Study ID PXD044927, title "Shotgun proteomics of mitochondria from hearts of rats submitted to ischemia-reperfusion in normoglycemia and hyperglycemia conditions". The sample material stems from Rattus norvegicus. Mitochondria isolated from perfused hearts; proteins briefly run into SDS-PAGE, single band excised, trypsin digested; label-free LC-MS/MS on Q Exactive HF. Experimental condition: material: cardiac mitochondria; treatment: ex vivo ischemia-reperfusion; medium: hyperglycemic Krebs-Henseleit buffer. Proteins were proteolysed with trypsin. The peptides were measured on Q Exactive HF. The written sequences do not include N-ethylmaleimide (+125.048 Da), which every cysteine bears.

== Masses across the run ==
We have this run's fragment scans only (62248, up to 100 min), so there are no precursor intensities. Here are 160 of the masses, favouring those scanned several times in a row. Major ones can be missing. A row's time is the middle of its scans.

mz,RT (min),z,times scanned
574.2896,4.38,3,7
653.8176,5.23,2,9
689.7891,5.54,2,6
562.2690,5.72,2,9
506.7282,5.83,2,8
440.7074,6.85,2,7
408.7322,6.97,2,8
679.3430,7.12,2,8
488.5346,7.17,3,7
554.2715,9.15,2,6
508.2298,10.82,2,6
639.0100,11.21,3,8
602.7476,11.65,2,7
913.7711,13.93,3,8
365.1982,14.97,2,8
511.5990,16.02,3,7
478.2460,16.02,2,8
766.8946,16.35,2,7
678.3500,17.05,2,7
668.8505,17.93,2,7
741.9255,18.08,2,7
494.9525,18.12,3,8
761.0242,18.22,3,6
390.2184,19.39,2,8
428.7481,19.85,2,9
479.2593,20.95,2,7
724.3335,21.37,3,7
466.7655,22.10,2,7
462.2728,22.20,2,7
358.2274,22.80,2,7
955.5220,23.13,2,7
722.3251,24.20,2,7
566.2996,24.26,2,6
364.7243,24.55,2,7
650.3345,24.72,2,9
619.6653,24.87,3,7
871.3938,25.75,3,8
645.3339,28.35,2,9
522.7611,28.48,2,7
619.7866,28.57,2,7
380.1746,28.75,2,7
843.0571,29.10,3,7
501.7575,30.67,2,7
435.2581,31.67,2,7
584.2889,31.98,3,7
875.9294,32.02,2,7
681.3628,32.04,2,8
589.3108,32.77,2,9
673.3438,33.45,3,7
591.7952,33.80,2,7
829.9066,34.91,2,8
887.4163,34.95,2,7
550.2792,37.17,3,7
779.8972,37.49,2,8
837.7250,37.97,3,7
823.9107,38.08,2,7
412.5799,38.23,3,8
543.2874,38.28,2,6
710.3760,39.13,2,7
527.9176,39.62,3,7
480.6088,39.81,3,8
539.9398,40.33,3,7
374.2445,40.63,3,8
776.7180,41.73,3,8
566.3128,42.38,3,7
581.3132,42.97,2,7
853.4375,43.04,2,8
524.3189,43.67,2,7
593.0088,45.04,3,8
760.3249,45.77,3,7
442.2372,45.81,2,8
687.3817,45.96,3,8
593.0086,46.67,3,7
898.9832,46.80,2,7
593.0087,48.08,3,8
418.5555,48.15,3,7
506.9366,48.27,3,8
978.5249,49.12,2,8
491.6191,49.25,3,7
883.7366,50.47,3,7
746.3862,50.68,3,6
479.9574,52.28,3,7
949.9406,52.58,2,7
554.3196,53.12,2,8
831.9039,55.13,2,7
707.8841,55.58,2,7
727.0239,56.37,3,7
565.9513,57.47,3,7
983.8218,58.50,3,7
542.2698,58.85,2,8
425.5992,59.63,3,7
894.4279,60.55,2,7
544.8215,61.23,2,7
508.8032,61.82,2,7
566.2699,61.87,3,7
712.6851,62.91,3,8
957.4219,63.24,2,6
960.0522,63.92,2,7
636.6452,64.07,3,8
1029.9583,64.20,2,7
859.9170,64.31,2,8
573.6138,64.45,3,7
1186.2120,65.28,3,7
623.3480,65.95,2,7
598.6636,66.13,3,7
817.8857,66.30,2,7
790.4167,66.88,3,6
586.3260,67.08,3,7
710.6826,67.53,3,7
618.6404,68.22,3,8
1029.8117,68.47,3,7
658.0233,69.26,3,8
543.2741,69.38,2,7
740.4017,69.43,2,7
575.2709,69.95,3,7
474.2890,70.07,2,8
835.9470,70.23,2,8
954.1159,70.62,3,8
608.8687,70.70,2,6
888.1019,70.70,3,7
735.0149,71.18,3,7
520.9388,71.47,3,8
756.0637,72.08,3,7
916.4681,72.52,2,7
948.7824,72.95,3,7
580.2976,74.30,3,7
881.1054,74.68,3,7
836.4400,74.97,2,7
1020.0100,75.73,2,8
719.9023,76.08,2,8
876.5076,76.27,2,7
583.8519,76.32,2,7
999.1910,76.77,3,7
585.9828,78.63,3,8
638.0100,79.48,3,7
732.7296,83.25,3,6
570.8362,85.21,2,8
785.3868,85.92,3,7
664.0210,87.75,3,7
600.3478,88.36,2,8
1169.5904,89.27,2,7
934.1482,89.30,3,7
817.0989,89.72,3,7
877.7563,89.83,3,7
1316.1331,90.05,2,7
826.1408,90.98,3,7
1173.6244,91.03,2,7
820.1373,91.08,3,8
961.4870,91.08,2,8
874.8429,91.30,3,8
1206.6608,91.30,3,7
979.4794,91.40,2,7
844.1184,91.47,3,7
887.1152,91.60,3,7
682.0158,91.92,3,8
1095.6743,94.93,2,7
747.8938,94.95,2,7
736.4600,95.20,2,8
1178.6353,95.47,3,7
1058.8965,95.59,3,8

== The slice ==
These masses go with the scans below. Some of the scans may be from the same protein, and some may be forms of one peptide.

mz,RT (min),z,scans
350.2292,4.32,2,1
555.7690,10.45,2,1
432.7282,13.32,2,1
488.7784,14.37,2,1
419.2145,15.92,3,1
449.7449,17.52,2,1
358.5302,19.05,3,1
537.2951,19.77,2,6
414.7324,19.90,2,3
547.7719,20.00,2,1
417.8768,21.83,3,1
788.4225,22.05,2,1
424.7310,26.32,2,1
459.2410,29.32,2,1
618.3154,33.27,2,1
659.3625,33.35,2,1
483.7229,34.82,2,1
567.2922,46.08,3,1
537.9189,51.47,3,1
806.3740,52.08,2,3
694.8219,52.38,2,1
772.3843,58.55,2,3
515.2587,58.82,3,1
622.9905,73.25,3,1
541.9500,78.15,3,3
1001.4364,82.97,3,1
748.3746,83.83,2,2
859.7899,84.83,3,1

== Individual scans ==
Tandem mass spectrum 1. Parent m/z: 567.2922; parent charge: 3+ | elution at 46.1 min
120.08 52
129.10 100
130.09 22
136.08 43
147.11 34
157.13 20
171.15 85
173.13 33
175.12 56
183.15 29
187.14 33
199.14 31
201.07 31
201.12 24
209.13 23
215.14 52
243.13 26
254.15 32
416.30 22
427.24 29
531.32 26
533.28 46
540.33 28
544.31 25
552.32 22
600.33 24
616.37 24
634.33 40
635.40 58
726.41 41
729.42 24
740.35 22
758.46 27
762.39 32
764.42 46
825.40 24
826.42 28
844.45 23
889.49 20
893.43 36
Best match: RAAQLCGAGMAAVVEK [probable, 90%]
Source protein: Hexokinase-1 (Hk1, P05708)
Fragment annotation:
mz,ion
129.10,y1-H2O
130.09,y1-NH3
147.11,y1
427.24,b4
540.33,b5
616.37,y6
825.40,b7

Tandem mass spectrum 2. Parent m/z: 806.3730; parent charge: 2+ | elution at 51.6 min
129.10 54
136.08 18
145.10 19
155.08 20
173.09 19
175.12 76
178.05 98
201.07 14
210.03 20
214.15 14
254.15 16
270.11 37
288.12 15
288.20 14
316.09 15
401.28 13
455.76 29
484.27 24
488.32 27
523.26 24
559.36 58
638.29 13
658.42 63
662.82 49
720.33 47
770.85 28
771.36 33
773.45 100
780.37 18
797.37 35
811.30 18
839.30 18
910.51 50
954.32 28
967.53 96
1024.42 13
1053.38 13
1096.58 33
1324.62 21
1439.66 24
Best match: ATDCEGHDVASLLR [secure, 99%]
Source protein: Hexokinase-1 (Hk1, P05708)
Fragment annotation:
mz,ion
145.10,a2
155.08,b2-H2O
173.09,b2
175.12,y1
270.11,b3-H2O
288.12,b3
288.20,y2
401.28,y3
455.76,y8++
484.27,y9++
488.32,y4
559.36,y5
658.42,y6
662.82,y11++
720.33,y12++
770.85,y13++
771.36,y13++ 13C
773.45,y7
797.37,prec-H2O++
811.30,a7
839.30,b7
910.51,y8
954.32,b8
967.53,y9
1053.38,b9
1096.58,y10
1324.62,y11
1439.66,y12

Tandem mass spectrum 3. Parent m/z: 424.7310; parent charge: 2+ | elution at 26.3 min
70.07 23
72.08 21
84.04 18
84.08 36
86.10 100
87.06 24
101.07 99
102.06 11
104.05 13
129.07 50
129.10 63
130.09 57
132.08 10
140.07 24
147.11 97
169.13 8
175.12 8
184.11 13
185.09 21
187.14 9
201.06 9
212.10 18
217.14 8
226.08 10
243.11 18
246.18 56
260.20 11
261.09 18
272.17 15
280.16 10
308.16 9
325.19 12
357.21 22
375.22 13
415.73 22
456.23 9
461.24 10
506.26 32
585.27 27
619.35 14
Best match: QTLMEVK [secure, 99%]
Source protein: Hexokinase-1 (Hk1, P05708)
Fragment annotation:
mz,ion
72.08,immonium V
84.04,immonium E-H2O
84.08,immonium K-NH3
86.10,immonium L/I
101.07,a1
102.06,immonium E
104.05,immonium M
129.10,y1-H2O
130.09,y1-NH3
147.11,y1
212.10,b2-H2O
246.18,y2
261.09,int ME
325.19,b3-H2O
357.21,y3-H2O
375.22,y3
415.73,prec-H2O++
456.23,b4-H2O
506.26,y4
585.27,b5-H2O
619.35,y5

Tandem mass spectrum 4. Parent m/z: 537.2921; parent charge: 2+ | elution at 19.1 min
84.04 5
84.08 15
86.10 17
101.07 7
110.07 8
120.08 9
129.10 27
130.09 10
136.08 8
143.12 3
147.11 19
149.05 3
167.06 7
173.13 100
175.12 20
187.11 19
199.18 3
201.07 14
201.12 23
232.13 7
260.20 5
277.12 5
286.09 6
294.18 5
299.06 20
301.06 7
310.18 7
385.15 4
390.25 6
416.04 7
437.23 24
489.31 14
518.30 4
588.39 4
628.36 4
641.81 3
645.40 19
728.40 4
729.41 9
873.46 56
Best match: TVCGVVSKR [secure, 99%]
Source protein: Hexokinase-1 (Hk1, P05708)
Fragment annotation:
mz,ion
84.08,immonium K-NH3
173.13,a2
175.12,y1
187.11,int VS
201.12,b2
286.09,int CG
385.15,int VCG
390.25,y3
437.23,y7++
489.31,y4
588.39,y5
645.40,y6
873.46,y7

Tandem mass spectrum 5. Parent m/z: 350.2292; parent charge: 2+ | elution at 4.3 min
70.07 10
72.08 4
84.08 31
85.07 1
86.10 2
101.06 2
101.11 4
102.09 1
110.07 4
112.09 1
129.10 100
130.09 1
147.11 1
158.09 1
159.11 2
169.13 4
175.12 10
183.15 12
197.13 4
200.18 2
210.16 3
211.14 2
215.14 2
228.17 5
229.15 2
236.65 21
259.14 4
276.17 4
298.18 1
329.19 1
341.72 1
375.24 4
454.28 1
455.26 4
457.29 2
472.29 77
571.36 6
Best match: KGKAAPK [probable, 90%]
Source protein: Leucine-rich repeats and IQ motif containing 4 (Lrriq4, A0ABK0LW19)
Fragment annotation:
mz,ion
70.07,immonium P
84.08,immonium K-NH3
101.11,a1
129.10,y1-H2O
130.09,y1-NH3
147.11,y1
298.18,y3-NH3
341.72,prec-NH3++
571.36,y6

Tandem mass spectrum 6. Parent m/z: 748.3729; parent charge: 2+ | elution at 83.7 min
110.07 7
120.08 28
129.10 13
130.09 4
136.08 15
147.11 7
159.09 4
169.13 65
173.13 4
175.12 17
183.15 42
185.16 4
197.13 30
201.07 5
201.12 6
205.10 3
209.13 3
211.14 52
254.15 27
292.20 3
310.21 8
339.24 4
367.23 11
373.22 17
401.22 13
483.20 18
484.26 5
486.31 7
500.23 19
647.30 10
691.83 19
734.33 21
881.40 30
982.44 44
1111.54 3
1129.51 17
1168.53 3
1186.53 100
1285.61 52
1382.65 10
Best match: LPVGFTFSFPCR [secure, 99%]
Source protein: Hexokinase-1 (Hk1, P05708)
Fragment annotation:
mz,ion
120.08,immonium F
169.13,int PV-CO
175.12,y1
183.15,a2
197.13,int PV
205.10,int GF
211.14,b2
254.15,int PVG
292.20,b3-H2O
310.21,b3
339.24,a4
367.23,b4
401.22,int PVGF
483.20,y3-NH3
500.23,y3
647.30,y4
691.83,y11++
734.33,y5
881.40,y6
982.44,y7
1129.51,y8
1168.53,y9-H2O
1186.53,y9
1285.61,y10
1382.65,y11

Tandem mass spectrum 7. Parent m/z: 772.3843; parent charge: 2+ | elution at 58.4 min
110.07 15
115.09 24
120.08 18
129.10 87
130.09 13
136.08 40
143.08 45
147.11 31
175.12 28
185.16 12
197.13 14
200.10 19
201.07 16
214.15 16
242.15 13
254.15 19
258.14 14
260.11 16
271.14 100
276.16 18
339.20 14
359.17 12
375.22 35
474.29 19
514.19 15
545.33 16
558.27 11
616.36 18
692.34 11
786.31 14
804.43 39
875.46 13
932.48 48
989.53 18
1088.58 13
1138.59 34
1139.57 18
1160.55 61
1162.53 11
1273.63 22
Relative to scan 1, the neutral mass is about 156.10 Da lighter. The peaks in common include that scan's y1 and y6. Moved by the same mass: scan 1's b4 to 271.14 (b3 here).
Best match: AAQLCGAGMAAVVEK [secure, 99%]
Source protein: Hexokinase-1 (Hk1, P05708)
Fragment annotation:
mz,ion
115.09,a2
129.10,y1-H2O
130.09,y1-NH3
143.08,b2
147.11,y1
200.10,int AQ
214.15,int QL-CO
242.15,int QL
258.14,y2-H2O
260.11,int AGM
271.14,b3
276.16,y2
375.22,y3
474.29,y4
545.33,y5
616.36,y6
692.34,y13-H2O++
804.43,y8
875.46,y9
932.48,y10
1160.55,y11
1273.63,y12

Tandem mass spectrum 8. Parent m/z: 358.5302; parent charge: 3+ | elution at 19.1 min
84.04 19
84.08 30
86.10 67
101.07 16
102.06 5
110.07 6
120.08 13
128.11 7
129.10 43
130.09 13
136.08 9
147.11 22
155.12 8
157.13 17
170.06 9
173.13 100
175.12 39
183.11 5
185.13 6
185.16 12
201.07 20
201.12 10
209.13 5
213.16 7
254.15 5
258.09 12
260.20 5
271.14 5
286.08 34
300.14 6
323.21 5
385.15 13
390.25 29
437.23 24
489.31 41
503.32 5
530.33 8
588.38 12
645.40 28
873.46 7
Same neutral mass as scan 4, in a different charge state and at about the same time. The peaks in common include scan 4's b2, y1, y3, y4, y5, y6, y7 and y7++.
Best match: TVCGVVSKR [secure, 99%]
Source protein: Hexokinase-1 (Hk1, P05708)
Fragment annotation:
mz,ion
84.08,immonium K-NH3
173.13,a2
175.12,y1
183.11,b2-H2O
201.12,b2
258.09,int CG-CO
286.08,int CG
323.21,y6++
385.15,int VCG
390.25,y3
437.23,y7++
489.31,y4
588.38,y5
645.40,y6
873.46,y7

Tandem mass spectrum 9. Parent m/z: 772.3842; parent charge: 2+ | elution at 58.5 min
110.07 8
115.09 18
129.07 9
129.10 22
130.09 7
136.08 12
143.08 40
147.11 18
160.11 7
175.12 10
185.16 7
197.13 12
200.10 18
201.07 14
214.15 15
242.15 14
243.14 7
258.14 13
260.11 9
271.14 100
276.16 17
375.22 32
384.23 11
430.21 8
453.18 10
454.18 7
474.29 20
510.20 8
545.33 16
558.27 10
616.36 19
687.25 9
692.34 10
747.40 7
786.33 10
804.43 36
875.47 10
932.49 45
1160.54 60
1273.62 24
Same precursor as scan 7 and at about the same time. The peaks in common include that scan's y4, y5, y6, y8, y9, y10, y11 and y12.
Best match: AAQLCGAGMAAVVEK [secure, 99%]
Source protein: Hexokinase-1 (Hk1, P05708)
Fragment annotation:
mz,ion
115.09,a2
129.07,int GA
129.10,y1-H2O
130.09,y1-NH3
143.08,b2
147.11,y1
200.10,int AQ
214.15,int QL-CO
242.15,int QL
243.14,a3
258.14,y2-H2O
260.11,int AGM
271.14,b3
276.16,y2
375.22,y3
384.23,b4
474.29,y4
545.33,y5
616.36,y6
692.34,y13-H2O++
747.40,y7
804.43,y8
875.47,y9
932.49,y10
1160.54,y11
1273.62,y12

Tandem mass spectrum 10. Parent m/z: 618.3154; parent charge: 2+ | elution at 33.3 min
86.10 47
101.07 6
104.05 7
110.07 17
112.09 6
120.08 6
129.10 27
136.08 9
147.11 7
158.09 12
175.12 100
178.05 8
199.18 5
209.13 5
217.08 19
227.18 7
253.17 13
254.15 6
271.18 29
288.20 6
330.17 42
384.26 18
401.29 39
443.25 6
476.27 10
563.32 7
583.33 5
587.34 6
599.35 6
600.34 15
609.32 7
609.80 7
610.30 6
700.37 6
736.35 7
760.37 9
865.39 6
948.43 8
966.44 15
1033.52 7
Best match: LRTEMEMGLR [secure, 99%]
Source protein: Hexokinase-1 (Hk1, P05708)
Fragment annotation:
mz,ion
86.10,immonium L/I
104.05,immonium M
112.09,immonium R-NH3
158.09,y1-NH3
175.12,y1
253.17,b2-NH3
271.18,y2-NH3
288.20,y2
476.27,y4
609.80,prec-NH3++
736.35,y6
760.37,b6
865.39,y7
948.43,b8
966.44,y8

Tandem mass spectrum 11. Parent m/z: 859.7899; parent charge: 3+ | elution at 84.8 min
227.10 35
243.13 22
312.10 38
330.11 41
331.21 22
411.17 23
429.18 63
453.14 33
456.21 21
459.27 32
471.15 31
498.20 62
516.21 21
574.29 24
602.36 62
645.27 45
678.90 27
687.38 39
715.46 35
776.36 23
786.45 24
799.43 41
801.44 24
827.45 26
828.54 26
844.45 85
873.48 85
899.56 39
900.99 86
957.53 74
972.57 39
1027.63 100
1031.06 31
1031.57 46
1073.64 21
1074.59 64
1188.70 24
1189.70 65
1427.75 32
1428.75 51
Best match: CTVSFLLSEDGSGKGAALITAVGVR with an M+1 precursor [secure, 99%]
Source protein: Hexokinase-1 (Hk1, P05708)
Fragment annotation:
mz,ion
312.10,b2-H2O
330.11,b2
331.21,y3
411.17,b3-H2O
429.18,b3
498.20,b4-H2O
516.21,b4
602.36,y6
645.27,b5-H2O
678.90,y15++
776.36,b6
844.45,y18++
899.56,y9
900.99,y19++
957.53,y20++
1027.63,y11
1031.06,y21++
1031.57,y21++ 13C
1074.59,y22++

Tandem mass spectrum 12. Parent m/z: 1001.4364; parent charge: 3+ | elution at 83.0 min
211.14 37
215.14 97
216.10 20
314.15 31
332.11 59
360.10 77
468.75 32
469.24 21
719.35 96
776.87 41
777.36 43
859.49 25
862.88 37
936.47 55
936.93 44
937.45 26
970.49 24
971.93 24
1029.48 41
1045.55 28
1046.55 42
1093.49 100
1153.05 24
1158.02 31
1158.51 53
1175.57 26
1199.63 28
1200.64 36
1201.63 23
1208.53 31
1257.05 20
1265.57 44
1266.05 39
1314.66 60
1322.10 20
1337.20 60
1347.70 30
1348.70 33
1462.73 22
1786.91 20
Best match: MCINTEWGAFGDDGSLEDIRTEFDR [probable, 90%]
Source protein: Hexokinase-1 (Hk1, P05708)
Fragment annotation:
mz,ion
332.11,a2
360.10,b2
468.75,y7++
719.35,y12++
776.87,y13++
777.36,y13++ 13C
862.88,y15++
971.93,y17++
1093.49,y19++
1158.02,y20++
1208.53,y21++
1257.05,y22-NH3++
1265.57,y22++
1322.10,y23++

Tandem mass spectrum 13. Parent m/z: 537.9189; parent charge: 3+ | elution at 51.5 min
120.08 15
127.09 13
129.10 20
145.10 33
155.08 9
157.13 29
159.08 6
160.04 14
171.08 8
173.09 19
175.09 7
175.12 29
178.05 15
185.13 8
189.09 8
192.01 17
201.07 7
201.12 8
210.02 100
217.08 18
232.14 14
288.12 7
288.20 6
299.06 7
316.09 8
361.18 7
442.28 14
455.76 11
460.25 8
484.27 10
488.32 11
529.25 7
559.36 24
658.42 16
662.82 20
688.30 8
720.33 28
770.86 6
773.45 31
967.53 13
The same neutral mass as scan 2, at another charge and at about the same time. Recurring here: that scan's y6, y7, y8++, y9, y9++, y11++, y12++ and y13++.
Best match: ATDCEGHDVASLLR [secure, 99%]
Source protein: Hexokinase-1 (Hk1, P05708)
Fragment annotation:
mz,ion
145.10,a2
155.08,b2-H2O
159.08,int AS
173.09,b2
175.12,y1
189.09,int TD-CO
201.12,int SL
217.08,int TD
288.12,b3
288.20,y2
455.76,y8++
484.27,y9++
488.32,y4
559.36,y5
658.42,y6
662.82,y11++
720.33,y12++
770.86,y13++
773.45,y7
967.53,y9

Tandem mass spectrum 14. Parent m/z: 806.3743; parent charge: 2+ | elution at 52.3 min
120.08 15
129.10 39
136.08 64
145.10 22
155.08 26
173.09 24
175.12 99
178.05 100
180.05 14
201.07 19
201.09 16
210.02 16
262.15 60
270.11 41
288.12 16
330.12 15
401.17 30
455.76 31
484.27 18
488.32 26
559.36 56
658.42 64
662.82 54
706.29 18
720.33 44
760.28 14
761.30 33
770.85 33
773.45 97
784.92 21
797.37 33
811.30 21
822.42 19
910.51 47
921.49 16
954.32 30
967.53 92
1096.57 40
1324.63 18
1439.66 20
The same neutral mass as scan 13, in a different charge state. Shared peaks include scan 13's y6, y7, y8++, y9, y9++, y11++, y12++ and y13++.
Best match: ATDCEGHDVASLLR [secure, 99%]
Source protein: Hexokinase-1 (Hk1, P05708)
Fragment annotation:
mz,ion
145.10,a2
155.08,b2-H2O
173.09,b2
175.12,y1
270.11,b3-H2O
288.12,b3
455.76,y8++
484.27,y9++
488.32,y4
559.36,y5
658.42,y6
662.82,y11++
720.33,y12++
770.85,y13++
773.45,y7
797.37,prec-H2O++
910.51,y8
954.32,b8
967.53,y9
1096.57,y10
1324.63,y11
1439.66,y12

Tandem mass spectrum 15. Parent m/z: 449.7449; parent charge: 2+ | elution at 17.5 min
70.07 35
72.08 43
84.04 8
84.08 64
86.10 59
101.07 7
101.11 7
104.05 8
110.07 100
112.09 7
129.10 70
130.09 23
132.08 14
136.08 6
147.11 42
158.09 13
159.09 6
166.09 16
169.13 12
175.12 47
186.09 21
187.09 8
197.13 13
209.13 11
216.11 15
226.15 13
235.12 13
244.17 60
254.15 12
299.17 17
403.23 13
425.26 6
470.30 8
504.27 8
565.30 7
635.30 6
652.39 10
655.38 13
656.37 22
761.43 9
Best match: no confident match

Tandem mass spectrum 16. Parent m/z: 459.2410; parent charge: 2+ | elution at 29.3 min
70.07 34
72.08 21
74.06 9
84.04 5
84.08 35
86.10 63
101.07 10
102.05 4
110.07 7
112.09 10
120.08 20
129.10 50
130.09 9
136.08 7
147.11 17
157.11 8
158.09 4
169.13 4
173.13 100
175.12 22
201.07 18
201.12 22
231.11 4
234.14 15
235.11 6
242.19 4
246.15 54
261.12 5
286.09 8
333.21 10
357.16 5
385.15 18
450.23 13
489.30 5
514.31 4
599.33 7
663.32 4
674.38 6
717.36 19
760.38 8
Against scan 8, this peptide measures about 156.10 Da lighter. Shared peaks include scan 8's b2. Moved by the same mass: scan 8's y3 to 234.14 (y2 here), y4 to 333.21 (y3 here), y6 to 489.30 (y5 here), y7 to 717.36 (y6 here).
Best match: TVCGVVSK [secure, 99%]
Source protein: Hexokinase-1 (Hk1, P05708)
Fragment annotation:
mz,ion
72.08,immonium V
74.06,a1
84.08,immonium K-NH3
129.10,y1-H2O
130.09,y1-NH3
147.11,y1
173.13,a2
201.12,b2
234.14,y2
333.21,y3
385.15,int VCG
489.30,y5
717.36,y6

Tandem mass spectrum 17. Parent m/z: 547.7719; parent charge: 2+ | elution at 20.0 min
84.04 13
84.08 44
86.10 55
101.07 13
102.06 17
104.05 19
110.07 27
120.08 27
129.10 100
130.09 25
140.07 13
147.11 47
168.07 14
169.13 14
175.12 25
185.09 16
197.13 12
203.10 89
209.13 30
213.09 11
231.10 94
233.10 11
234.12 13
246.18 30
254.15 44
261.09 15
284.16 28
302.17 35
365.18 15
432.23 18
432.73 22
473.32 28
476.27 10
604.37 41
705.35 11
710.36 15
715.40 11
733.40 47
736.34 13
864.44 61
Best match: TEMEMGLRK [secure, 99%]
Source protein: Hexokinase-1 (Hk1, P05708)
Fragment annotation:
mz,ion
84.04,immonium E-H2O
84.08,immonium K-NH3
86.10,immonium L/I
102.06,immonium E
104.05,immonium M
129.10,y1-H2O
130.09,y1-NH3
147.11,y1
203.10,a2
213.09,b2-H2O
231.10,b2
233.10,int EM-CO
261.09,int EM
432.73,y7++
473.32,y4
604.37,y5
733.40,y6
864.44,y7

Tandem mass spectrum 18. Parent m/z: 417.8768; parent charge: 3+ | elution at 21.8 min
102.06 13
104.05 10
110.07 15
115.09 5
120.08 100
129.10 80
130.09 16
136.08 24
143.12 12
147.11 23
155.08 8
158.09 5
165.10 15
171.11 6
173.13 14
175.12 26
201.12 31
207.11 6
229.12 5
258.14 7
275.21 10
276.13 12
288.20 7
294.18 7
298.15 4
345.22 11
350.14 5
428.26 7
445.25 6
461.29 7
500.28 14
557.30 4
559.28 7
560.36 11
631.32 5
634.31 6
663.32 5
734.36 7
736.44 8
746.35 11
Best match: LRTEMEM[+15.9949]GLR [probable, 85%]
Source protein: Hexokinase-1 (Hk1, P05708)
Fragment annotation:
mz,ion
102.06,immonium E
104.05,immonium M
158.09,y1-NH3
175.12,y1
288.20,y2
345.22,y3
428.26,y4-CH4SO
500.28,b4
557.30,y5-CH4SO
631.32,b5

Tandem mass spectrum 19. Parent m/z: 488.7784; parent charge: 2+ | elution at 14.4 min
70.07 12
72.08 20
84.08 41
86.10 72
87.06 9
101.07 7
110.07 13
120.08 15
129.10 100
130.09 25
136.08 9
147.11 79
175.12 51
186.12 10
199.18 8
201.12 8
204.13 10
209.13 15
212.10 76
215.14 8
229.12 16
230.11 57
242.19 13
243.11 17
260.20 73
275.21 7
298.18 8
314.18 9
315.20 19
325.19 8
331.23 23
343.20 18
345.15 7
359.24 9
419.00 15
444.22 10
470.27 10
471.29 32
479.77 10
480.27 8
Best match: QTLMEVKK [probable, 95%]
Source protein: Hexokinase-1 (Hk1, P05708)
Fragment annotation:
mz,ion
72.08,immonium V
84.08,immonium K-NH3
86.10,immonium L/I
101.07,a1
129.10,y1-H2O
130.09,y1-NH3
147.11,y1
201.12,int EV-CO
212.10,b2-H2O
215.14,int TL
229.12,int EV
230.11,b2
275.21,y2
315.20,a3
325.19,b3-H2O
343.20,b3
479.77,prec-H2O++
480.27,prec-NH3++

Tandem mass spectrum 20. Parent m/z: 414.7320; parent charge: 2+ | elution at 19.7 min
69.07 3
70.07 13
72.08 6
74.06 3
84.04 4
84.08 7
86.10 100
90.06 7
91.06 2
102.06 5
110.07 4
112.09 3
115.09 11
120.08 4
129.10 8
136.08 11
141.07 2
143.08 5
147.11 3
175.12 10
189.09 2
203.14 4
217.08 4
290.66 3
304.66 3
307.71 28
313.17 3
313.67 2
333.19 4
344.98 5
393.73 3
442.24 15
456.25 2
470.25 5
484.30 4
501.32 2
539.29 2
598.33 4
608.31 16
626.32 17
Best match: LRGDPSIA [secure, 98%]
Source protein: Hexokinase-1 (Hk1, P05708)
Fragment annotation:
mz,ion
70.07,immonium P
86.10,immonium L/I
90.06,y1
112.09,immonium R-NH3
203.14,y2
304.66,b6-H2O++
313.67,b6++
442.24,b4
539.29,b5
598.33,a6
608.31,b6-H2O
626.32,b6

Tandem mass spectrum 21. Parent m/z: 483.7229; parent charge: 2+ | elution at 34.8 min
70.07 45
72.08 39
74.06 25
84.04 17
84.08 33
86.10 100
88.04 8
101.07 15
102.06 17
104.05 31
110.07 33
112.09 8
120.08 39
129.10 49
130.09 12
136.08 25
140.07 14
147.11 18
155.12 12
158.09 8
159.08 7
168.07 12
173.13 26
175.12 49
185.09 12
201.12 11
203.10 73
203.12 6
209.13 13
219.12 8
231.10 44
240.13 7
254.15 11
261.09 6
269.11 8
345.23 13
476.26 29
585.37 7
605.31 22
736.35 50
Against scan 17, this peptide measures about 128.10 Da lighter. Shared peaks include that scan's b2. Moved by the same mass: that scan's y4 to 345.23 (y3 here), y5 to 476.26 (y4 here), y6 to 605.31 (y5 here), y7 to 736.35 (y6 here).
Best match: TEMEMGLR [secure, 99%]
Source protein: Hexokinase-1 (Hk1, P05708)
Fragment annotation:
mz,ion
74.06,a1
84.04,immonium E-H2O
86.10,immonium L/I
102.06,immonium E
104.05,immonium M
112.09,immonium R-NH3
158.09,y1-NH3
175.12,y1
203.10,a2
231.10,b2
261.09,int EM
345.23,y3
476.26,y4
605.31,y5
736.35,y6

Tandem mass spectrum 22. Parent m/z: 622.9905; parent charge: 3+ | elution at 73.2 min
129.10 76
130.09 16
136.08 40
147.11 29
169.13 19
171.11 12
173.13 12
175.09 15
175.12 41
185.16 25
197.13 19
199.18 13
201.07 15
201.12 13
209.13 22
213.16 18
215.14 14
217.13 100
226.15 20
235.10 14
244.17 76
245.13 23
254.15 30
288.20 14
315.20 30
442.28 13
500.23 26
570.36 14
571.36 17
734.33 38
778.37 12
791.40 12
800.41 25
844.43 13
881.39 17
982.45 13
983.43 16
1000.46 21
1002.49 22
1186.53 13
Against scan 6, this peptide measures about 371.22 Da heavier. Shared peaks include scan 6's y1, y3, y5, y6, y7 and y9.
Best match: DKKLPVGFTFSFPCR [probable, 90%]
Source protein: Hexokinase-1 (Hk1, P05708)
Fragment annotation:
mz,ion
175.12,y1
500.23,y3
734.33,y5
881.39,y6
982.45,y7
1186.53,y9

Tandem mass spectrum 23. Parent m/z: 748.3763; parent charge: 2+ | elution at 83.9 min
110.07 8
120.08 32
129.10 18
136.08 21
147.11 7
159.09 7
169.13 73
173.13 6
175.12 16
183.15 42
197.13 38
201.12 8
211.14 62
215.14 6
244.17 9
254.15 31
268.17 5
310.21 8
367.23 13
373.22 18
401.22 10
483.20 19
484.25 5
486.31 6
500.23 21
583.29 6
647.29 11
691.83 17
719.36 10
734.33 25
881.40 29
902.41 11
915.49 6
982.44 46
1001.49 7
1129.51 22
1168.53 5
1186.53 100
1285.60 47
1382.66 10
Same precursor as scan 6 and at about the same time. Recurring here: that scan's y5, y6, y7, y8, y9, y10, y11 and y11++.
Best match: LPVGFTFSFPCR [secure, 99%]
Source protein: Hexokinase-1 (Hk1, P05708)
Fragment annotation:
mz,ion
120.08,immonium F
169.13,int PV-CO
175.12,y1
183.15,a2
197.13,int PV
211.14,b2
254.15,int PVG
310.21,b3
367.23,b4
401.22,int PVGF
483.20,y3-NH3
500.23,y3
647.29,y4
691.83,y11++
734.33,y5
881.40,y6
982.44,y7
1129.51,y8
1168.53,y9-H2O
1186.53,y9
1285.60,y10
1382.66,y11

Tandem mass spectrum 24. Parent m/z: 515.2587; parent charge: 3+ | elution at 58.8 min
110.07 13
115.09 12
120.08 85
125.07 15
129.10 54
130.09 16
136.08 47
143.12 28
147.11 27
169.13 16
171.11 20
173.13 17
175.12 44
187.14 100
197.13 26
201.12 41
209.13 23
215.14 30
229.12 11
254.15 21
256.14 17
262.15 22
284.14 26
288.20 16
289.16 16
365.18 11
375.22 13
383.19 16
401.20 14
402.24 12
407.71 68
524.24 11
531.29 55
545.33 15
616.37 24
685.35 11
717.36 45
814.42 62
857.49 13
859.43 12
The same neutral mass as scan 7, in a different charge state and at about the same time. Recurring here: that scan's y1, y3, y5 and y6.
Best match: AAQLCGAGMAAVVEK [probable, 90%]
Source protein: Hexokinase-1 (Hk1, P05708)
Fragment annotation:
mz,ion
115.09,a2
125.07,b2-H2O
129.10,y1-H2O
130.09,y1-NH3
147.11,y1
375.22,y3
545.33,y5
616.37,y6

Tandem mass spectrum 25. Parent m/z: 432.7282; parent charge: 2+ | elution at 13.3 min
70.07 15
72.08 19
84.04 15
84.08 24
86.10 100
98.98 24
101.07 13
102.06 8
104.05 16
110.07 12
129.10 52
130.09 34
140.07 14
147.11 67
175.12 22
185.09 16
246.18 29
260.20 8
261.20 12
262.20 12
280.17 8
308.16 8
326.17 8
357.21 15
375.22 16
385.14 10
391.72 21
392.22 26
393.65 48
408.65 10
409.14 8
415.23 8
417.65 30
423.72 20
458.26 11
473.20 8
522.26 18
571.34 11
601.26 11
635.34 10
Compared with scan 3, this peptide measures about 15.99 Da heavier. Shared peaks include that scan's y1, y2 and y3. Moved by the same mass: that scan's y4 to 522.26, y5 to 635.34.
Best match: QTLM[+15.9949]EVK [secure, 99%]
Source protein: Hexokinase-1 (Hk1, P05708)
Fragment annotation:
mz,ion
72.08,immonium V
84.04,immonium E-H2O
84.08,immonium K-NH3
86.10,immonium L/I
101.07,a1
102.06,immonium E
104.05,immonium M
129.10,y1-H2O
130.09,y1-NH3
147.11,y1
246.18,y2
326.17,b3-NH3
357.21,y3-H2O
375.22,y3
423.72,prec-H2O++
458.26,y4-CH4SO
473.20,b4-NH3
522.26,y4
571.34,y5-CH4SO
601.26,b5-H2O
635.34,y5

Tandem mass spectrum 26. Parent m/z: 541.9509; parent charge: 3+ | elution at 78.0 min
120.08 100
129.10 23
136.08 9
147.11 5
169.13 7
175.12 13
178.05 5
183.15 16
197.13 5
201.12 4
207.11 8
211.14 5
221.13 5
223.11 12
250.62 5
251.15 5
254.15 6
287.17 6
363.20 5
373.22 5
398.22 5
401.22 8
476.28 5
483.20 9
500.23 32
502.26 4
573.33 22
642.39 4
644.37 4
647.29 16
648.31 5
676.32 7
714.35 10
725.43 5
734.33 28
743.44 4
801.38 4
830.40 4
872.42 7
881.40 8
Compared with scan 23, the neutral mass is about 128.09 Da heavier. Shared peaks include scan 23's y1, y3, y4, y5 and y6.
Best match: KLPVGFTFSFPCR [secure, 99%]
Source protein: Hexokinase-1 (Hk1, P05708)
Fragment annotation:
mz,ion
120.08,immonium F
169.13,int PV-CO
175.12,y1
197.13,int PV
211.14,b4-NH3++
250.62,y3++
254.15,int PVG
401.22,int PVGF
483.20,y3-NH3
500.23,y3
642.39,b6
647.29,y4
725.43,b7-H2O
734.33,y5
743.44,b7
881.40,y6

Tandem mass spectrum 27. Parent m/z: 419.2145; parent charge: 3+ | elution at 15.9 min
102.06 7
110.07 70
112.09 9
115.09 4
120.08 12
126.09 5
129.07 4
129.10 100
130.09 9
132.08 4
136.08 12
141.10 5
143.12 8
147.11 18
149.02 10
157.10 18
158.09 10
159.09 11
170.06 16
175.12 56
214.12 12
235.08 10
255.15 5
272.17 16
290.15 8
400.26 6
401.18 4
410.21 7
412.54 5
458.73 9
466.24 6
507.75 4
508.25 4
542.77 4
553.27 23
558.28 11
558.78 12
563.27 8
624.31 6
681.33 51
Best match: [-17.0265]-QKEGTPAREEK [uncertain, 40%]
Source protein: Capping protein inhibiting regulator of actin dynamics (Cracd, A0ABK0LCY4), if the peptide is right
Fragment annotation:
mz,ion
102.06,immonium E
112.09,immonium R-NH3
129.10,y1-H2O
130.09,y1-NH3
147.11,y1
624.31,b6

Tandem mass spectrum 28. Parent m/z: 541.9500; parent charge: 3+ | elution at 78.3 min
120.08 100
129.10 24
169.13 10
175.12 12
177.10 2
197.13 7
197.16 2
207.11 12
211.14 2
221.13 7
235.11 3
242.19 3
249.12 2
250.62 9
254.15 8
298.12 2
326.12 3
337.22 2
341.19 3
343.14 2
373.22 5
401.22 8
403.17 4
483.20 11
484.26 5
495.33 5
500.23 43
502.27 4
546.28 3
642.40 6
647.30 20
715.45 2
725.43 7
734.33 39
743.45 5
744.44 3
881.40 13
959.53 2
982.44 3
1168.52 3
The same precursor as scan 26 and at about the same time. Recurring here: that scan's y1, y3, y3++, y4, y5 and y6.
Best match: KLPVGFTFSFPCR [secure, 99%]
Source protein: Hexokinase-1 (Hk1, P05708)
Fragment annotation:
mz,ion
120.08,immonium F
169.13,int PV-CO
175.12,y1
197.13,int PV
207.11,int FS-CO
211.14,b4-NH3++
221.13,int FT-CO
235.11,int FS
242.19,b2
249.12,int FT
250.62,y3++
254.15,int PVG
298.12,int PC-CO
326.12,int PC
401.22,int PVGF
483.20,y3-NH3
495.33,b5
500.23,y3
647.30,y4
725.43,b7-H2O
734.33,y5
881.40,y6
959.53,b9-H2O
982.44,y7
1168.52,y9-H2O

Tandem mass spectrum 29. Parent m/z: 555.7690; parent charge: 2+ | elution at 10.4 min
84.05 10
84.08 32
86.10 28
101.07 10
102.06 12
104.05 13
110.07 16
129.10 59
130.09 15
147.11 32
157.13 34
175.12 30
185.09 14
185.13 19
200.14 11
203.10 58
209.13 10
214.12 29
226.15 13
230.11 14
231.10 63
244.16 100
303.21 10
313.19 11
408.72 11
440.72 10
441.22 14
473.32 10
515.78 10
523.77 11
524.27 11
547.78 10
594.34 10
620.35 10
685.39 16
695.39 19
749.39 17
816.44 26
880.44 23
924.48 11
Relative to scan 17, this peptide measures about 15.99 Da heavier. The peaks in common include that scan's b2, y1 and y4. Moved by the same mass, divided by the ion's charge: that scan's y5 to 620.35, y6 to 749.39, y7 to 880.44, y7++ to 440.72.
Best match: TEMEM[+15.9949]GLRK [secure, 99%]
Source protein: Hexokinase-1 (Hk1, P05708)
Fragment annotation:
mz,ion
84.05,immonium E-H2O
84.08,immonium K-NH3
86.10,immonium L/I
102.06,immonium E
104.05,immonium M
129.10,y1-H2O
130.09,y1-NH3
147.11,y1
203.10,a2
231.10,b2
303.21,y2
408.72,y7-CH4SO++
440.72,y7++
473.32,y4
523.77,prec-CH4SO++
524.27,prec-CH4SO++ 13C
620.35,y5
685.39,y6-CH4SO
749.39,y6
816.44,y7-CH4SO
880.44,y7

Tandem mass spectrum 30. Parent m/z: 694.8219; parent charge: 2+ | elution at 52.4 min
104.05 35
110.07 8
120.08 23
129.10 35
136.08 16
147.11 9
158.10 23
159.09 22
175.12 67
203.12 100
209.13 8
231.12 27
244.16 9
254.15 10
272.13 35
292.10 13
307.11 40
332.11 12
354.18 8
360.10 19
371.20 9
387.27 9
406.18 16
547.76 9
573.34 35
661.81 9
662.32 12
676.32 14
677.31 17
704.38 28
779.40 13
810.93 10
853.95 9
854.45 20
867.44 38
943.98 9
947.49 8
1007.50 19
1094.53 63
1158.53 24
Best match: MVSGM[+15.9949]YMGELVR [secure, 99%]
Source protein: Hexokinase-1 (Hk1, P05708)
Fragment annotation:
mz,ion
104.05,immonium M
136.08,immonium Y
175.12,y1
203.12,a2
231.12,b2
292.10,int SGM[+15.9949]
387.27,y3
573.34,y5
704.38,y6
867.44,y7
1007.50,y9-CH4SO
1094.53,y10-CH4SO
1158.53,y10

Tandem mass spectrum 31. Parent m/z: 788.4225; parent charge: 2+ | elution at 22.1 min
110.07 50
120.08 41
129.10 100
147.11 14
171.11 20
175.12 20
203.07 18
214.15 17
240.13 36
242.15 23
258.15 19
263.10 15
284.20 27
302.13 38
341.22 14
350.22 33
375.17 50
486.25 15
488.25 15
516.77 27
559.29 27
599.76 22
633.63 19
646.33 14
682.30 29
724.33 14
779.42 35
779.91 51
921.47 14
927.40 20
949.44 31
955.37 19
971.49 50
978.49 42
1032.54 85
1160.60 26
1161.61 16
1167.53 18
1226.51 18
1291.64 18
Best match: QLVEKGPQYGTVEK [probable, 90%]
Source protein: Protein kinase C and casein kinase substrate in neurons 2 protein (Pacsin2, Q9QY17)
Fragment annotation:
mz,ion
129.10,y1-H2O
147.11,y1
214.15,a2
242.15,b2
258.15,y2-H2O
341.22,b3
779.42,prec-H2O++
779.91,prec-NH3++
921.47,y8
978.49,y9

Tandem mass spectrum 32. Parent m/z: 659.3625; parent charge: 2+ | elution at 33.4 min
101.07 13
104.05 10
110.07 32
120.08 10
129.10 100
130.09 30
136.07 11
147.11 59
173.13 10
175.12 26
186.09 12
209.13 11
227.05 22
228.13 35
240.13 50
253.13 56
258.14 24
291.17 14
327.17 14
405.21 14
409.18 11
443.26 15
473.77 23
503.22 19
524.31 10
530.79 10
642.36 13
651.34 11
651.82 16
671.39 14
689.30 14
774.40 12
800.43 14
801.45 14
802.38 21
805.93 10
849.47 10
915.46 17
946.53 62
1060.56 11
Best match: GSLNPGKQLFEK [probable, 90%]
Source protein: Hexokinase-1 (Hk1, P05708) (or a close relative)
Fragment annotation:
mz,ion
101.07,immonium Q
120.08,immonium F
129.10,y1-H2O
130.09,y1-NH3
147.11,y1
240.13,b3-H2O
258.14,b3
405.21,y3-H2O
473.77,y8++
524.31,int PGKQL
530.79,y9++
849.47,y7
946.53,y8
1060.56,y9
Likely co-fragmented peptide: RSGSDWILNGSK/2 at m/z 660.34, with y3 291.17, b5 503.22, b6 689.30, b7 802.38, b8 915.46

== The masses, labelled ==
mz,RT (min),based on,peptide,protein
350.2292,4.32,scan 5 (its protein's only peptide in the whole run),KGKAAPK,Lrriq4 (rests on one peptide)
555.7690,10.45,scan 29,TEMEM[+15.9949]GLRK,Hk1
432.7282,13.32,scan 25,QTLM[+15.9949]EVK,Hk1
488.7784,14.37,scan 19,QTLMEVKK,Hk1
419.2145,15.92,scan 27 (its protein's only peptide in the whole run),[-17.0265]-QKEGTPAREEK (only a guess),"Cracd, if the peptide is right (rests on one peptide)"
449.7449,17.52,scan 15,unassigned,-
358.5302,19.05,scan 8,TVCGVVSKR,Hk1
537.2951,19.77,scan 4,TVCGVVSKR,Hk1
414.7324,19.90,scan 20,LRGDPSIA,Hk1
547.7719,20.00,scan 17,TEMEMGLRK,Hk1
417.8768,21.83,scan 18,LRTEMEM[+15.9949]GLR,Hk1
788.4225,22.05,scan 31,QLVEKGPQYGTVEK,Pacsin2
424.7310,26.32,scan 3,QTLMEVK,Hk1
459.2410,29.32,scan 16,TVCGVVSK,Hk1
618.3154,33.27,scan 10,LRTEMEMGLR,Hk1
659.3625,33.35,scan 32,GSLNPGKQLFEK,Hk1 (or a close relative)
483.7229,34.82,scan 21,TEMEMGLR,Hk1
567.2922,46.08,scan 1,RAAQLCGAGMAAVVEK,Hk1
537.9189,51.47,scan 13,ATDCEGHDVASLLR,Hk1
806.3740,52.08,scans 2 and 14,ATDCEGHDVASLLR,Hk1
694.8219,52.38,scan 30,MVSGM[+15.9949]YMGELVR,Hk1
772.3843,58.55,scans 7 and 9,AAQLCGAGMAAVVEK,Hk1
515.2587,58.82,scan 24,AAQLCGAGMAAVVEK,Hk1
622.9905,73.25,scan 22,DKKLPVGFTFSFPCR,Hk1
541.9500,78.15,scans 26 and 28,KLPVGFTFSFPCR,Hk1
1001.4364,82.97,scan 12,MCINTEWGAFGDDGSLEDIRTEFDR,Hk1
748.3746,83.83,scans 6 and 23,LPVGFTFSFPCR,Hk1
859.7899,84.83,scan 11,CTVSFLLSEDGSGKGAALITAVGVR with an M+1 precursor,Hk1

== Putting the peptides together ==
- Scans 1, 2, 3, 4, 6, 7, 8, 9, 10, 11, 12, 13, 14, 16, 17, 18, 19, 20, 21, 22, 23, 24, 25, 26, 28, 29, 30 and 32: 18 peptides of Hexokinase-1 (Hk1, P05708). These scans cover residues 145-159, 255-279, 284-307, 482-489, 491-501, 625-638, 821-844 and 886-918 of its 918 residues. 1 of the peptides could also come from a close relative.